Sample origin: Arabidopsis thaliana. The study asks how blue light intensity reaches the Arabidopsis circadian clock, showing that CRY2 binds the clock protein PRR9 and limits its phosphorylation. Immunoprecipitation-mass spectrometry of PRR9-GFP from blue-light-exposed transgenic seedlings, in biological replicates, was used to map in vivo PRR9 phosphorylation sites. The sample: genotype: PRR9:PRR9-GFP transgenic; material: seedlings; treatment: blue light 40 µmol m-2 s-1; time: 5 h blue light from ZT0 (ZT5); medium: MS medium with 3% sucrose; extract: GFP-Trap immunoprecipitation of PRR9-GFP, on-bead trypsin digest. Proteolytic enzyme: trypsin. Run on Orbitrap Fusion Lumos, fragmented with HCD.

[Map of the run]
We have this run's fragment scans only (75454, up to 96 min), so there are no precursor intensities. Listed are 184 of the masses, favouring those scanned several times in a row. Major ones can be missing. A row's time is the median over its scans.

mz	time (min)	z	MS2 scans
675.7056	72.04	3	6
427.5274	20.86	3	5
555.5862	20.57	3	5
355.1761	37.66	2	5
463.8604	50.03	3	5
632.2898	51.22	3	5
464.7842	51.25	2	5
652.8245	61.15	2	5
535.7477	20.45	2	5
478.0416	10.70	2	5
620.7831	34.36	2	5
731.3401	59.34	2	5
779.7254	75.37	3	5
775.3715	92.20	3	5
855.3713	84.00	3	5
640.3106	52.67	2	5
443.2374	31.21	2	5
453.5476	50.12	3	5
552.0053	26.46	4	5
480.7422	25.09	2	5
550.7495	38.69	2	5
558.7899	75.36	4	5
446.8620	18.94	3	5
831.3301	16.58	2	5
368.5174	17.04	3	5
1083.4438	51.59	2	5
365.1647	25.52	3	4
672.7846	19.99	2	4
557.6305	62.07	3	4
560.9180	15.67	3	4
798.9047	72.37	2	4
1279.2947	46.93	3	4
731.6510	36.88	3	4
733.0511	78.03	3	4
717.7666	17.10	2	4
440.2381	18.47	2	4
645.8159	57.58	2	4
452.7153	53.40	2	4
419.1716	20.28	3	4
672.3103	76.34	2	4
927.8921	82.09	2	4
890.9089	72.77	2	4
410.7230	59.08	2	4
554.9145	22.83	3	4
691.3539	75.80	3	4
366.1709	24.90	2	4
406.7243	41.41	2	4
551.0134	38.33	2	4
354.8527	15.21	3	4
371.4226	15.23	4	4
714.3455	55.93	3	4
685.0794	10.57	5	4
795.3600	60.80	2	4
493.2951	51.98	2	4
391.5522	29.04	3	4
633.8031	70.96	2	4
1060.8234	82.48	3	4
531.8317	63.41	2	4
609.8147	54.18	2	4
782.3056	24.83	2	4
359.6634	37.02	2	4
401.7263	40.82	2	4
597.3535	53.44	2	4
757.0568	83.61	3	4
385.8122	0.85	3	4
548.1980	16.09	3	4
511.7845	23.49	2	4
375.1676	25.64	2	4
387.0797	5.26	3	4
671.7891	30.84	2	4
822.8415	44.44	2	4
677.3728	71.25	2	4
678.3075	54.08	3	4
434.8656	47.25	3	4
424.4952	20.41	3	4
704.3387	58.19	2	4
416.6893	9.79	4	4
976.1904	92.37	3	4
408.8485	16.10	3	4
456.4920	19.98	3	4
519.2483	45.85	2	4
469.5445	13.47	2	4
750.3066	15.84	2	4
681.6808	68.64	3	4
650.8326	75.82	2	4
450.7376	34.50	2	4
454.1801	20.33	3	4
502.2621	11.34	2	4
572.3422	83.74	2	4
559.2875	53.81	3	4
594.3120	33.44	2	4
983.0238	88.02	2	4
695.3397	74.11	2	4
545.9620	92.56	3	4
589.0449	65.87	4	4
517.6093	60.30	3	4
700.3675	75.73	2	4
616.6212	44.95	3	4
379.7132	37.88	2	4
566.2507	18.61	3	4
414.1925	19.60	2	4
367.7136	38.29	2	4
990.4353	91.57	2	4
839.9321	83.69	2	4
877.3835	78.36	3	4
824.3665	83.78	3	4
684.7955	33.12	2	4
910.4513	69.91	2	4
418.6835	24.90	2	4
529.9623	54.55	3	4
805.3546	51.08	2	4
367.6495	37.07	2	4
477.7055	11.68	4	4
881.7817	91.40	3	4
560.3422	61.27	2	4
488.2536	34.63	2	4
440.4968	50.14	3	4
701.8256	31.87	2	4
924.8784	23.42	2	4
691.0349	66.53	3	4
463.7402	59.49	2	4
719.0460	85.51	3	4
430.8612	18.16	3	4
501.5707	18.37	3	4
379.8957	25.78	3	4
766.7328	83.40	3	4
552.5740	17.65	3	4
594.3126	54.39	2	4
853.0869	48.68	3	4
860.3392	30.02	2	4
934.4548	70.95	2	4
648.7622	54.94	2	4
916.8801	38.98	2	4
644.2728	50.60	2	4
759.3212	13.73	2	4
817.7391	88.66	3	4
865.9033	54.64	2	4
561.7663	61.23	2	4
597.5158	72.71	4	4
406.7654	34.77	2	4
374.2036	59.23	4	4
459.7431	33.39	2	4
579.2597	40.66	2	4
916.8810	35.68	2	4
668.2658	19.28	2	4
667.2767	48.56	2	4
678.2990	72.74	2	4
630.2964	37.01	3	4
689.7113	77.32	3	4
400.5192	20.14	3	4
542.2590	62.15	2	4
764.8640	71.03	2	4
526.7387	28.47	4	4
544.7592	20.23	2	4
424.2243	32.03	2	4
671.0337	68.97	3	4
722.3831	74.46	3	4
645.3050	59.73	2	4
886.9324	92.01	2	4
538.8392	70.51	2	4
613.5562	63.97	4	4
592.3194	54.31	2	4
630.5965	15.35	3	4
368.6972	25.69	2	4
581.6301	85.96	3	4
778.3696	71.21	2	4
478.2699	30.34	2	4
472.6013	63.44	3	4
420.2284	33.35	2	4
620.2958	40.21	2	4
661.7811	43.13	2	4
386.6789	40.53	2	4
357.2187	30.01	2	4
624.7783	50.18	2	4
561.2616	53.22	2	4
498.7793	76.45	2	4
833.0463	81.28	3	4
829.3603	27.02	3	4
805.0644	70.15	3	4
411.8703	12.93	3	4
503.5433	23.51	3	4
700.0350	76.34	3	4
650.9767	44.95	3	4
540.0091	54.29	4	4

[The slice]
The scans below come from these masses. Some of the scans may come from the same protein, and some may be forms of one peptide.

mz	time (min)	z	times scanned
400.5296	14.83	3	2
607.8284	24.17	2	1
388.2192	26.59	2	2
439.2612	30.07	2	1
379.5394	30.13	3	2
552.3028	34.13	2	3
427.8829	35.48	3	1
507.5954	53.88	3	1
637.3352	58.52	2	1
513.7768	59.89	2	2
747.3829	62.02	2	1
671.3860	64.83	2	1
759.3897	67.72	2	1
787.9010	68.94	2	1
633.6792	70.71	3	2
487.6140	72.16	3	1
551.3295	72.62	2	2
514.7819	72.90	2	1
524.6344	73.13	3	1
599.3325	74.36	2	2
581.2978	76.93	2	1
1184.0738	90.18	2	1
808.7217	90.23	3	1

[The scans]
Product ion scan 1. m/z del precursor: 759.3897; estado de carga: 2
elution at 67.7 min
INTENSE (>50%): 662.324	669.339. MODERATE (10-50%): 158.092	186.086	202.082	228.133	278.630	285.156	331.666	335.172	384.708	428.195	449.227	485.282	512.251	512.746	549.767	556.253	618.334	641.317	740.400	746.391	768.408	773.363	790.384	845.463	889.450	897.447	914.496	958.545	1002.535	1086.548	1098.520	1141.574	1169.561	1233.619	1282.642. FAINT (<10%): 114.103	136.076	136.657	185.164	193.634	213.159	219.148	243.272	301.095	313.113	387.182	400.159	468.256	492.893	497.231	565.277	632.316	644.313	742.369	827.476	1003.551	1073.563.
Likeliest peptide: NAVFGDSSALAPGGVR
P(correct): 90%
Ions assigned: 158.09 [a2]; 186.09 [b2]; 285.16 [b3]; 468.26 [y5-NH3]; 485.28 [y5]; 827.48 [y9]; 914.50 [y10]; 1086.55 [y12]; 1169.56 [b13-H2O]; 1233.62 [y13]

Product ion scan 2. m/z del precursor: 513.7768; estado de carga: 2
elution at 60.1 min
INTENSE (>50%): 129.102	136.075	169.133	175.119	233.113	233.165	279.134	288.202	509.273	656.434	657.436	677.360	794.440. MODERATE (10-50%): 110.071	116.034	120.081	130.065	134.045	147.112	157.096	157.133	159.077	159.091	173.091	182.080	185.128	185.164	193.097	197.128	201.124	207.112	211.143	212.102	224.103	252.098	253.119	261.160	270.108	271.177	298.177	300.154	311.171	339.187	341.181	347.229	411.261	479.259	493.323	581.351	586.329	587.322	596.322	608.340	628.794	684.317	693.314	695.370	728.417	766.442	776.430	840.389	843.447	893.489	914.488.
Likeliest peptide: no confident match

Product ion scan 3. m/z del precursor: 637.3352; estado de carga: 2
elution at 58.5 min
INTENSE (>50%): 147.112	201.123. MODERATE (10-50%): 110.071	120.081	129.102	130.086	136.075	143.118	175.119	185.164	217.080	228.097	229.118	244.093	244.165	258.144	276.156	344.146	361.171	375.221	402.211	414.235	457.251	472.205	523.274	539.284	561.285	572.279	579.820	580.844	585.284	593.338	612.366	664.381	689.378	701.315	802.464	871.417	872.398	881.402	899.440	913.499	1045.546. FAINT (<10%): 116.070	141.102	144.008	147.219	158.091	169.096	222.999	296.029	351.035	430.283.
Likeliest peptide: DLDQLKADVEK
P(correct): 99%
Ions assigned: 129.10 [y1-H2O]; 130.09 [y1-NH3]; 147.11 [y1]; 201.12 [a2]; 229.12 [b2]; 244.09 [DQ internal]; 258.14 [y2-H2O]; 276.16 [y2]; 344.15 [b3]; 375.22 [y3]; 414.24 [KADV internal]; 457.25 [y8-NH3^2]; 472.21 [b4]; 523.27 [y9^2]; 561.29 [y5]; 579.82 [y10^2]; 585.28 [b5]; 689.38 [y6]; 802.46 [y7]; 899.44 [b8]; 913.50 [y8-NH3]; 1045.55 [y9]

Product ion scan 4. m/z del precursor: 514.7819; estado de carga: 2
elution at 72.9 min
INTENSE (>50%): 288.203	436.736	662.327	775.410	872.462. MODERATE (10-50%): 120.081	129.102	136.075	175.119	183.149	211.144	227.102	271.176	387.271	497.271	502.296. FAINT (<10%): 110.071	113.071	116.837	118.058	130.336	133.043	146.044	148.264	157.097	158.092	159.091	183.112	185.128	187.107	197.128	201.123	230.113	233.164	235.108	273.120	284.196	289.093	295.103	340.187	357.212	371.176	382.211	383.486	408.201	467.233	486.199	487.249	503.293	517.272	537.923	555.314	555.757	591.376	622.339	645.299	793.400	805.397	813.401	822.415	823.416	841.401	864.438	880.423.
Likeliest peptide: GVPLC(cam)DVLR
P(correct): 99%
Ions assigned: 129.10 [a2]; 133.04 [Imm-C(cam)]; 157.10 [b2]; 158.09 [y1-NH3]; 175.12 [y1]; 183.15 [PL-CO internal]; 197.13 [VP internal]; 211.14 [PL internal]; 271.18 [y2-NH3]; 288.20 [y2]; 371.18 [PLC(cam) internal]; 387.27 [y3]; 436.74 [y7^2]; 486.20 [PLC(cam)D internal]; 502.30 [y4]; 645.30 [y5-NH3]; 662.33 [y5]; 775.41 [y6]; 872.46 [y7]

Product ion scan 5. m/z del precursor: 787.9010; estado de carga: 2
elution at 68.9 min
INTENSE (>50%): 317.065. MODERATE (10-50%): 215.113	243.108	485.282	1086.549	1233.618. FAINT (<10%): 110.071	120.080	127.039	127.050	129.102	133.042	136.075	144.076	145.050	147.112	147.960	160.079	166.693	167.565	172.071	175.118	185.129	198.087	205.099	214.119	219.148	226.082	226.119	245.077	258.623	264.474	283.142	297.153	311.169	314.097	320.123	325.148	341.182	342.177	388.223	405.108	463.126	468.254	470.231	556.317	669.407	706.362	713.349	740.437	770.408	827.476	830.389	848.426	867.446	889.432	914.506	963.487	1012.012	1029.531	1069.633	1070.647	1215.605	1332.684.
Relative to scan 1, the neutral mass is about 57.02 Da heavier. The peaks in common include scan 1's y5, y9, y10, y12 and y13. Moved by the same mass: that scan's b2 to 243.11, b3 to 342.18.
Likeliest peptide: (cam)-NAVFGDSSALAPGGVR
P(correct): 85%
Could also be: anything else, 15%
Ions assigned: 120.08 [Imm-F]; 144.08 [a1]; 172.07 [b1]; 175.12 [y1]; 185.13 [AL internal]; 205.10 [FG internal]; 214.12 [GGV internal]; 215.11 [a2]; 226.08 [b2-NH3]; 226.12 [APG internal]; 243.11 [b2]; 311.17 [PGGV internal]; 320.12 [FGD internal]; 325.15 [b3-NH3]; 342.18 [b3]; 388.22 [y4]; 468.25 [y5-NH3]; 485.28 [y5]; 556.32 [y6]; 669.41 [y7]; 740.44 [y8]; 827.48 [y9]; 914.51 [y10]; 1029.53 [y11]; 1086.55 [y12]; 1215.61 [y13-H2O]; 1233.62 [y13]; 1332.68 [y14]

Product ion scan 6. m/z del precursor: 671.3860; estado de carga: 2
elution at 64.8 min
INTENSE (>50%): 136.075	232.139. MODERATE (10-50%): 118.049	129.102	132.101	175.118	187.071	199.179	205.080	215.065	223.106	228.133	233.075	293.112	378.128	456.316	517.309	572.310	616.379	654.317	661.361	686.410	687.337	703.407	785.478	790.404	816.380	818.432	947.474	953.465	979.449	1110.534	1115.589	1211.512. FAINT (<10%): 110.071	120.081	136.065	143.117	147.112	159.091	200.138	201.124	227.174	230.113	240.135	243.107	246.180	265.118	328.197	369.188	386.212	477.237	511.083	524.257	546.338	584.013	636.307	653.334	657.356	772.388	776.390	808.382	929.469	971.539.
Likeliest peptide: LLGSGEVTEPIVK
P(correct): 90%
Ions assigned: 129.10 [y1-H2O]; 147.11 [y1]; 199.18 [a2]; 227.17 [b2]; 246.18 [y2]; 456.32 [y4]; 686.41 [y6]; 785.48 [y7]; 971.54 [y9]; 1115.59 [y11]

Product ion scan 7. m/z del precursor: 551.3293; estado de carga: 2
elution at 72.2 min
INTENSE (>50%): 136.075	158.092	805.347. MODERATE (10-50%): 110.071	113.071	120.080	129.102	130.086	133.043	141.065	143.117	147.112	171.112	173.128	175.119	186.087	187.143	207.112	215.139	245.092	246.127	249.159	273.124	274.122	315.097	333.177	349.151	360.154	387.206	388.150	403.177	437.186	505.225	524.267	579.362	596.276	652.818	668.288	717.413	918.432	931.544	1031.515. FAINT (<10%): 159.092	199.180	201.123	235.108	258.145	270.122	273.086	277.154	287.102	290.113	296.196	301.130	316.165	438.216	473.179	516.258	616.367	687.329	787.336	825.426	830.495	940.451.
Likeliest peptide: AVTLTLDIQK
P(correct): 90%
Ions assigned: 129.10 [y1-H2O]; 130.09 [y1-NH3]; 143.12 [a2]; 147.11 [y1]; 171.11 [b2]; 258.15 [y2-NH3]; 616.37 [y5]; 717.41 [y6]; 830.50 [y7]; 931.54 [y8]

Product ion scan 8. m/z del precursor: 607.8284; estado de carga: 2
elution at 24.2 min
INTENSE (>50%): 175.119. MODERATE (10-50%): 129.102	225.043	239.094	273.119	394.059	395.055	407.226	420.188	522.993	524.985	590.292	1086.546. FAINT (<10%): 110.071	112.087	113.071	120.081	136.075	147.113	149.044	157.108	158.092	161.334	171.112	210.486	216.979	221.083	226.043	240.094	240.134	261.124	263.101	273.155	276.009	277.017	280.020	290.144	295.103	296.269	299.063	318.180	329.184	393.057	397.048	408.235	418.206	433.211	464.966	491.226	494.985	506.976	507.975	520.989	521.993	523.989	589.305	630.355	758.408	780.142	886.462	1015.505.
Likeliest peptide: KAEQQLINDR
P(correct): 99%
Ions assigned: 112.09 [Imm-R-NH3]; 157.11 [y1-H2O]; 158.09 [y1-NH3]; 175.12 [y1]; 273.12 [y2-NH3]; 290.14 [y2]; 329.18 [b3]; 630.36 [y5]; 758.41 [y6]; 886.46 [y7]; 1015.51 [y8]; 1086.55 [y9]

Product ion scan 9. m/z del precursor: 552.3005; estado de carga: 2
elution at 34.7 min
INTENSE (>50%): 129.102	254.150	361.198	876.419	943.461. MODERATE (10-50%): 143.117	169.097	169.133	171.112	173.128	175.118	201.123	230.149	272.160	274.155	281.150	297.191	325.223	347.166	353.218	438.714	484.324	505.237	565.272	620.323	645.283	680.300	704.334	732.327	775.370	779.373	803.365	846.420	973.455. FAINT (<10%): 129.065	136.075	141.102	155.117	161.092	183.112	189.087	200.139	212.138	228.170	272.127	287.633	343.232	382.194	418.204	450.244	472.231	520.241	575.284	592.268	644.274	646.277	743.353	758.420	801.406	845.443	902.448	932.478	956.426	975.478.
Likeliest peptide: KVPVDDQFR
P(correct): 90%
Ions assigned: 175.12 [y1]; 228.17 [b2]; 325.22 [b3]; 438.71 [y7^2]; 450.24 [y3]; 565.27 [y4]; 680.30 [y5]; 779.37 [y6]; 876.42 [y7]

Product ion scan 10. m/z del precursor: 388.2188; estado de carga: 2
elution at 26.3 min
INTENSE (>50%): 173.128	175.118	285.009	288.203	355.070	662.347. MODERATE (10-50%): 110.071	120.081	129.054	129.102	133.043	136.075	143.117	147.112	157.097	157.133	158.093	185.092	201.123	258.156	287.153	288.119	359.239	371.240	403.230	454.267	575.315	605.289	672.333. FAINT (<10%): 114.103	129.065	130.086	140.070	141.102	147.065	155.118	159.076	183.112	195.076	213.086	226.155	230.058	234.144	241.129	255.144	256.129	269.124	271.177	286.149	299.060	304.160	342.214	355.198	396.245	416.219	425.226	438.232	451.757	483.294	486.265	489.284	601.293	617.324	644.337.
Likeliest peptide: LSSEALR
P(correct): 95%
Ions assigned: 158.09 [y1-NH3]; 173.13 [a2]; 175.12 [y1]; 183.11 [b2-H2O]; 201.12 [b2]; 271.18 [y2-NH3]; 288.12 [SEA internal]; 288.20 [y2]; 342.21 [y3-NH3]; 359.24 [y3]; 575.32 [y5]; 644.34 [y6-H2O]; 662.35 [y6]

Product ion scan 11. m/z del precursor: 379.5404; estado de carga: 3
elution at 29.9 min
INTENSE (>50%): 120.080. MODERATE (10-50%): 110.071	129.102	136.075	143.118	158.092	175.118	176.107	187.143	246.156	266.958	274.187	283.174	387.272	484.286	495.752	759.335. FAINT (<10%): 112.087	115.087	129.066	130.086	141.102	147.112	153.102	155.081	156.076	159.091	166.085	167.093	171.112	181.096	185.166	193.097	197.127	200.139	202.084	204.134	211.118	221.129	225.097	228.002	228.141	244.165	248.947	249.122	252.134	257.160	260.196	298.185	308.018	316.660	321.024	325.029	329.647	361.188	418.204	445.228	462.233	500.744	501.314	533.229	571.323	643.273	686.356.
Likeliest peptide: KFEGSSNLVR
P(correct): 99%
Ions assigned: 112.09 [Imm-R-NH3]; 120.08 [Imm-F]; 158.09 [y1-NH3]; 175.12 [y1]; 257.16 [y2-NH3]; 274.19 [y2]; 387.27 [y3]; 462.23 [b4]; 484.29 [y4-NH3]; 495.75 [y9-H2O^2]; 501.31 [y4]; 571.32 [y5-NH3]

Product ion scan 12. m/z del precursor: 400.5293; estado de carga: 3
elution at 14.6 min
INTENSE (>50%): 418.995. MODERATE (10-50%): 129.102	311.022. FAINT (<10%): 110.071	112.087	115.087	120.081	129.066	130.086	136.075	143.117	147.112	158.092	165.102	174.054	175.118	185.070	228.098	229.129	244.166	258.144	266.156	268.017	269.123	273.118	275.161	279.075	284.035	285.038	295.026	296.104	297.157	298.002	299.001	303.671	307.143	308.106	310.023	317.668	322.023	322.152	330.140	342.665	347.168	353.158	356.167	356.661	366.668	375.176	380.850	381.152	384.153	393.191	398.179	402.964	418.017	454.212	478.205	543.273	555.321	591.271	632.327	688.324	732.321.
Likeliest peptide: NGSRPPHFC(cam)K
P(correct): 90%
Ions assigned: 110.07 [Imm-H]; 112.09 [Imm-R-NH3]; 120.08 [Imm-F]; 129.10 [y1-H2O]; 130.09 [y1-NH3]; 147.11 [y1]; 307.14 [y2]; 393.19 [y6^2]; 398.18 [b4-NH3]; 454.21 [y3]; 543.27 [y9^2]; 591.27 [y4]; 688.32 [y5]

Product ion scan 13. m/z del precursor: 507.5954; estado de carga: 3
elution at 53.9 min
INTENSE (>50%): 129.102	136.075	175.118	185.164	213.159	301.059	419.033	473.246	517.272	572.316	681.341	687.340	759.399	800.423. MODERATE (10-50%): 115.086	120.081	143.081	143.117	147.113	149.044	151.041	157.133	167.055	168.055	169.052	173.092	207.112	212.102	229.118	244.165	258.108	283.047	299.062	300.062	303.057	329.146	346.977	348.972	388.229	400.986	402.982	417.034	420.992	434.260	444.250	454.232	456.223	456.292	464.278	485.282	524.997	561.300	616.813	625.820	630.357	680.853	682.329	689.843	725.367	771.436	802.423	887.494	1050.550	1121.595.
Likeliest peptide: AAQEAYKELENVR
P(correct): 99%
Ions assigned: 115.09 [a2]; 136.08 [Imm-Y]; 143.08 [b2]; 175.12 [y1]; 329.15 [AQE internal]; 388.23 [y3]; 444.25 [y7^2]; 517.27 [y4]; 561.30 [y9^2]; 616.81 [y10-H2O^2]; 625.82 [y10^2]; 630.36 [y5]; 681.34 [y11-NH3^2]; 689.84 [y11^2]; 725.37 [y12^2]; 759.40 [y6]; 887.49 [y7]; 1050.55 [y8]; 1121.60 [y9]
Likely interfering peptide: VLIDVPNSR/2 at m/z 506.79, with 213.16 [b2]; 473.25 [y4]; 572.32 [y5]; 687.34 [y6]; 800.42 [y7]

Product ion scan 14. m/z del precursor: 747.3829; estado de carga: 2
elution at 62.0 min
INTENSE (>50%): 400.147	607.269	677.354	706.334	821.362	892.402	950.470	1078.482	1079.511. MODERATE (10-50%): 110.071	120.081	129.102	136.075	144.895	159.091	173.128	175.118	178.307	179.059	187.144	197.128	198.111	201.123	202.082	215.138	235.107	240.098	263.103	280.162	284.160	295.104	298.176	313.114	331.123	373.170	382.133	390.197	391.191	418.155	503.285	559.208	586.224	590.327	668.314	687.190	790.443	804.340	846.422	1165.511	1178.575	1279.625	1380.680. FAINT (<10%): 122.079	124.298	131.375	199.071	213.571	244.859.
Likeliest peptide: ITTVEC(cam)LSGTGSLR
P(correct): 99%
Ions assigned: 175.12 [y1]; 187.14 [a2]; 197.13 [b2-H2O]; 215.14 [b2]; 298.18 [b3-H2O]; 590.33 [y6]; 677.35 [y7]; 790.44 [y8]; 950.47 [y9]; 1079.51 [y10]; 1178.58 [y11]; 1279.63 [y12]; 1380.68 [y13]

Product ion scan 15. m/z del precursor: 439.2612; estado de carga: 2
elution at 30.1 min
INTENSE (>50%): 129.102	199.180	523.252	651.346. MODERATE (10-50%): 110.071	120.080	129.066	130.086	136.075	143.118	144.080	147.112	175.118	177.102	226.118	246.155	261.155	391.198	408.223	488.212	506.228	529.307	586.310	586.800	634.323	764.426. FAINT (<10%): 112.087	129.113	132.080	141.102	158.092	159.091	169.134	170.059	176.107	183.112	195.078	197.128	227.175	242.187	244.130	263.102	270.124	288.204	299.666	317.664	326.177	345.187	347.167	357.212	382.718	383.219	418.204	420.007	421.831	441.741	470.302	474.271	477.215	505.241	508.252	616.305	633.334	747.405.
Likeliest peptide: LLKDFNK
P(correct): 99%
Ions assigned: 120.08 [Imm-F]; 129.10 [y1-H2O]; 130.09 [y1-NH3]; 147.11 [y1]; 199.18 [a2]; 227.18 [b2]; 242.19 [LK internal]; 244.13 [y2-NH3]; 261.16 [y2]; 263.10 [DF internal]; 317.66 [y5-NH3^2]; 326.18 [y5^2]; 357.21 [LKD internal]; 382.72 [y6^2]; 391.20 [y3-NH3]; 408.22 [y3]; 470.30 [b4]; 505.24 [y4-H2O]; 506.23 [y4-NH3]; 523.25 [y4]; 633.33 [y5-H2O]; 634.32 [y5-NH3]; 651.35 [y5]; 747.41 [y6-NH3]; 764.43 [y6]

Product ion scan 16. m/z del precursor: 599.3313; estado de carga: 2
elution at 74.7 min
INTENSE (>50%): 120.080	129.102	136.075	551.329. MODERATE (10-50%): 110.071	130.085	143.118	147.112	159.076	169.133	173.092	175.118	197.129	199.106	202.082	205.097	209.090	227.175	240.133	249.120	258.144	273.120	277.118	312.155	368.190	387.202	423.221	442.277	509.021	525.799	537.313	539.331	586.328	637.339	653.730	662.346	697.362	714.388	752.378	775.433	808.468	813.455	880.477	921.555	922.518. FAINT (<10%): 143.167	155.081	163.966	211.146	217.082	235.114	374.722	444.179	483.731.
Likeliest peptide: FGLKDTIFEK
P(correct): 99%
Ions assigned: 120.08 [Imm-F]; 129.10 [y1-H2O]; 130.09 [y1-NH3]; 147.11 [y1]; 205.10 [b2]; 258.14 [y2-H2O]; 423.22 [y3]; 525.80 [y9^2]; 662.35 [b6]; 752.38 [y6]; 775.43 [b7]; 880.48 [y7]; 922.52 [b8]

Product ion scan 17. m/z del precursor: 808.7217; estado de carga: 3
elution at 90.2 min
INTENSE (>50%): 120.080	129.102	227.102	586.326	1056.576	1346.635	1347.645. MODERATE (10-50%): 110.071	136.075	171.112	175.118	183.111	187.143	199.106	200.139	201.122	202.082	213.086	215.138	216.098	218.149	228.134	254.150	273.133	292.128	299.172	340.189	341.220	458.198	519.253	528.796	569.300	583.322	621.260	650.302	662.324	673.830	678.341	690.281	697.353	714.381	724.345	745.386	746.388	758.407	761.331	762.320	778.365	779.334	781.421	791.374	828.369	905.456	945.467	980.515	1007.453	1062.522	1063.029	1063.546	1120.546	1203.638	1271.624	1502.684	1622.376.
Likeliest peptide: (cam)-GSQQYSALSVPELTQQMWDAK
P(correct): 75%
Could also be: anything else, 25%
Ions assigned: 129.10 [y1-H2O]; 136.08 [Imm-Y]; 200.14 [y2-H2O]; 201.12 [y2-NH3]; 202.08 [b2]; 218.15 [y2]; 340.19 [PEL internal]; 458.20 [b4]; 519.25 [y4]; 621.26 [b5]; 650.30 [y5]; 673.83 [y11^2]; 690.28 [b6-H2O]; 697.35 [PELTQQ internal]; 761.33 [b7-H2O]; 762.32 [b7-NH3]; 778.37 [y6]; 779.33 [b7]; 1007.45 [y8]; 1120.55 [y9]; 1346.64 [y11]; 1347.65 [y11+i]

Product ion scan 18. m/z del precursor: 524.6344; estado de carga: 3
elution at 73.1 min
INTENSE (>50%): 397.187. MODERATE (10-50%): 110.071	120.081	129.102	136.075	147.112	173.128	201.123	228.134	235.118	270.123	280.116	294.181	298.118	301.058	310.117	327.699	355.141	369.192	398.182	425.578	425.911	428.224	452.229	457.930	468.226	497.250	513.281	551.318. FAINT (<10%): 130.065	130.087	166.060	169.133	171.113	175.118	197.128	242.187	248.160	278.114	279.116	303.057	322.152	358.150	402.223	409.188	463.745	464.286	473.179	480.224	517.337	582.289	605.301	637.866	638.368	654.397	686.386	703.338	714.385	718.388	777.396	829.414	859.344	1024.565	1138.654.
Likeliest peptide: TVPHLADAIHAVVTK
P(correct): 99%
Ions assigned: 110.07 [Imm-H]; 129.10 [y1-H2O]; 130.09 [y1-NH3]; 147.11 [y1]; 173.13 [a2]; 201.12 [b2]; 248.16 [y2]; 327.70 [y6^2]; 425.58 [y12^3]; 425.91 [y12^3+i]; 457.93 [y13^3]; 517.34 [y5]; 637.87 [y12^2]; 638.37 [y12^2+i]; 654.40 [y6]; 686.39 [y13^2]; 1024.57 [y10]

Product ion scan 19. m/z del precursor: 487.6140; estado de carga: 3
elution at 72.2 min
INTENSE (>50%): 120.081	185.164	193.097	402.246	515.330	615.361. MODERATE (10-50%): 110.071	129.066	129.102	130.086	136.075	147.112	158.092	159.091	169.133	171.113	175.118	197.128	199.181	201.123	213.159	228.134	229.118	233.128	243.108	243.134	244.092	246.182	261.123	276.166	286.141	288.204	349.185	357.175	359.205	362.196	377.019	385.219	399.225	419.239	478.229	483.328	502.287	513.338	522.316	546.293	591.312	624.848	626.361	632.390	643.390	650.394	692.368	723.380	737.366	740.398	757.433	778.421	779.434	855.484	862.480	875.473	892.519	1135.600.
Likeliest peptide: (cam)-YKELINQLNIR
P(correct): 75%
Could also be: anything else, 25%
Ions assigned: 136.08 [Imm-Y]; 158.09 [y1-NH3]; 175.12 [y1]; 193.10 [a1]; 288.20 [y2]; 349.19 [b2]; 385.22 [y3-NH3]; 402.25 [y3]; 478.23 [b3]; 515.33 [y4]; 591.31 [b4]; 626.36 [y5-NH3]; 643.39 [y5]; 740.40 [y6-NH3]; 757.43 [y6]

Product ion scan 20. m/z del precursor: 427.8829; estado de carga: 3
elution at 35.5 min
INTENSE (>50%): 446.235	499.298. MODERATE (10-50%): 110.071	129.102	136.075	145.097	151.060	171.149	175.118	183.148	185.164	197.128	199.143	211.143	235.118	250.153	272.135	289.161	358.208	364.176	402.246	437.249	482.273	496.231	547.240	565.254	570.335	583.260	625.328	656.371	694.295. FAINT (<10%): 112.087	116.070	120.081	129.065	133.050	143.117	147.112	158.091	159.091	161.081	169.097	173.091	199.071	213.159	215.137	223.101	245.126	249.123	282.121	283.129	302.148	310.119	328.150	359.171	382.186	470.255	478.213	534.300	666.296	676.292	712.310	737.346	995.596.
Likeliest peptide: HPFNSEAPLNR
P(correct): 99%
Ions assigned: 110.07 [Imm-H]; 112.09 [Imm-R-NH3]; 120.08 [Imm-F]; 158.09 [y1-NH3]; 169.10 [AP internal]; 175.12 [y1]; 183.15 [PL-CO internal]; 211.14 [PL internal]; 235.12 [b2]; 245.13 [PF internal]; 250.15 [y4^2]; 272.14 [y2-NH3]; 283.13 [b5-H2O^2]; 289.16 [y2]; 359.17 [PFN internal]; 364.18 [b3-H2O]; 382.19 [b3]; 402.25 [y3]; 478.21 [b4-H2O]; 482.27 [y4-NH3]; 496.23 [b4]; 499.30 [y4]; 565.25 [b5-H2O]; 570.34 [y5]; 583.26 [b5]; 694.30 [b6-H2O]; 712.31 [b6]

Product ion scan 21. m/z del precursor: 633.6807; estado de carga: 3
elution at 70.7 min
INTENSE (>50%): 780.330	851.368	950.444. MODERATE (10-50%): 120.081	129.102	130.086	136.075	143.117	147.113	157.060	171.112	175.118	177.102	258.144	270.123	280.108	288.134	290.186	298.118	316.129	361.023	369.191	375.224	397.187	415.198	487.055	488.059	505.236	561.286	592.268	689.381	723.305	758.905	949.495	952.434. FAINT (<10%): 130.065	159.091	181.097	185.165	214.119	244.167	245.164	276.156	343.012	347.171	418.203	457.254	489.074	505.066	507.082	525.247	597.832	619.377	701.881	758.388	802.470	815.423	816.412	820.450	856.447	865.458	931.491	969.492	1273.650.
Relative to scan 3, this peptide measures about 625.36 Da heavier. Recurring here: scan 3's y1, y2, y3, y5, y6 and y7. Shifted by that mass: scan 3's b3 to 969.49 (b9 here).
Likeliest peptide: GLVNNKDLDQLKADVEK
P(correct): 90%
Ions assigned: 129.10 [y1-H2O]; 130.09 [y1-NH3]; 143.12 [a2]; 147.11 [y1]; 171.11 [b2]; 258.14 [y2-H2O]; 276.16 [y2]; 375.22 [y3]; 457.25 [y8-NH3^2]; 561.29 [y5]; 689.38 [y6]; 802.47 [y7]; 815.42 [y14^2]; 856.45 [y15-NH3^2]; 969.49 [b9]; 1273.65 [y11]

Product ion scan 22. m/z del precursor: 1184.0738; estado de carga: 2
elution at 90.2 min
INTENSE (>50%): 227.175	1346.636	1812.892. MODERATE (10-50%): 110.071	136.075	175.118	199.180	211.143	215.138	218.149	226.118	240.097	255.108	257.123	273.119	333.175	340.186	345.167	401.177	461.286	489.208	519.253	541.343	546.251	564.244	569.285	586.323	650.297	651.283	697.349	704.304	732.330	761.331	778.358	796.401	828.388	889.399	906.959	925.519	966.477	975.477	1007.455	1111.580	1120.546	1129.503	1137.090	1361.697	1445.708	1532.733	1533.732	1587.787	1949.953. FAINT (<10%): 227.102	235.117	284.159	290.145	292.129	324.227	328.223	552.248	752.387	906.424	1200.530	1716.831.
Likeliest peptide: GSQQYSALSVPELTQQMWDAK
P(correct): 90%
Ions assigned: 136.08 [Imm-Y]; 218.15 [y2]; 255.11 [b3-H2O]; 273.12 [b3]; 284.16 [SVP internal]; 333.18 [y3]; 340.19 [PEL internal]; 401.18 [b4]; 489.21 [TQQM internal]; 519.25 [y4]; 564.24 [b5]; 650.30 [y5]; 651.28 [b6]; 697.35 [PELTQQ internal]; 704.30 [b7-H2O]; 761.33 [y6-NH3]; 778.36 [y6]; 889.40 [y7-NH3]; 906.42 [y7]; 975.48 [y17-NH3^2]; 1007.46 [y8]; 1120.55 [y9]; 1346.64 [y11]; 1445.71 [y12]; 1532.73 [y13]; 1533.73 [y13+i]; 1716.83 [y15]; 1949.95 [y17-NH3]

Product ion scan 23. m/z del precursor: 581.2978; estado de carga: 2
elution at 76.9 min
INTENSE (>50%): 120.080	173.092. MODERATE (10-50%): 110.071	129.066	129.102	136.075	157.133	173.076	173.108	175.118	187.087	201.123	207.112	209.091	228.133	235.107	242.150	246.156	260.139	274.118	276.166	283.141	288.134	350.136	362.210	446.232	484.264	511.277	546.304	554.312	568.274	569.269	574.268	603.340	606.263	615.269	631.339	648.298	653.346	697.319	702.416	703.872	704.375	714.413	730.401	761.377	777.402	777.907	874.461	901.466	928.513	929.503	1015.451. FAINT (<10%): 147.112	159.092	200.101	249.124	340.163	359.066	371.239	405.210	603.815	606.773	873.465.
Likeliest peptide: TWLLSDAEAR
P(correct): 99%
Ions assigned: 159.09 [Imm-W]; 175.12 [y1]; 246.16 [y2]; 260.14 [a2]; 288.13 [b2]; 446.23 [y4]; 648.30 [y6]; 761.38 [y7]; 874.46 [y8]
Likely interfering peptide: MRPVFVGNFEYETR/3 at m/z 582.28, with 276.17 [y2]; 405.21 [y3]; 568.27 [y4]; 631.34 [b5]; 730.40 [b6]; 901.47 [b8]; 1015.45 [y8]

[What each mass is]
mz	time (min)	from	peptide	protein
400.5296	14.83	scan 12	NGSRPPHFC(cam)K	RPS19A (or a close relative)
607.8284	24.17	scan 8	KAEQQLINDR	ASP3
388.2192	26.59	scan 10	LSSEALR	At4g24330 (Q9STW1)
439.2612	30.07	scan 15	LLKDFNK	SHM4
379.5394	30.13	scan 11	KFEGSSNLVR	EXL3
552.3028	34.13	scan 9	KVPVDDQFR	At1g78850 (or a close relative)
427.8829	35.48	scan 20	HPFNSEAPLNR	NIA2
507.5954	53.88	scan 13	AAQEAYKELENVR	At4g24330 (Q9STW1)
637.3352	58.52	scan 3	DLDQLKADVEK	SHM4
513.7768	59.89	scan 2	unknown	-
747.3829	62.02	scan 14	ITTVEC(cam)LSGTGSLR	ASP3
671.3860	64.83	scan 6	LLGSGEVTEPIVK	ARID5
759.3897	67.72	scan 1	NAVFGDSSALAPGGVR	SHM4
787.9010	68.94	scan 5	(cam)-NAVFGDSSALAPGGVR	SHM4
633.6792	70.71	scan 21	GLVNNKDLDQLKADVEK	SHM4
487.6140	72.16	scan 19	(cam)-YKELINQLNIR (uncertain)	rps15, if the peptide is right
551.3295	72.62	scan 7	AVTLTLDIQK	SHM4
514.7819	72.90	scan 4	GVPLC(cam)DVLR	NIA2
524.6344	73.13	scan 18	TVPHLADAIHAVVTK	ASP3
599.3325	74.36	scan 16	FGLKDTIFEK	At4g24330 (Q9STW1)
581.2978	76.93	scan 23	TWLLSDAEAR	ARID5
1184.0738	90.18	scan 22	GSQQYSALSVPELTQQMWDAK	TUBB9 (or a close relative)
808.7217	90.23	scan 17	(cam)-GSQQYSALSVPELTQQMWDAK (uncertain)	TUBB9 (or a close relative), if the peptide is right

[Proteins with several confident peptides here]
- Scans 1, 3, 5, 7, 15 and 21: 5 peptides of Serine hydroxymethyltransferase 4 (SHM4, O23254). These scans cover residues 374-389, 415-424 and 429-452 of its 471 residues.
- Scans 4 and 20: 2 peptides of Nitrate reductase [NADH] 2 (NIA2, P11035). These scans cover residues 118-128 and 222-230 of its 917 residues.
- Scans 6 and 23: 2 peptides of AT-rich interactive domain-containing protein 5 (ARID5, Q0WNR6). These scans cover residues 125-134 and 283-295 of its 434 residues.
- Scans 8, 14 and 18: 3 peptides of Aspartate aminotransferase 3, chloroplastic (ASP3, P46644). These scans cover residues 98-107, 143-156 and 433-447 of its 449 residues.
- Scans 10, 13 and 16: 3 peptides of At4g24330 (At4g24330, Q9STW1). These scans cover residues 186-195, 414-426 and 448-454 of its 478 residues.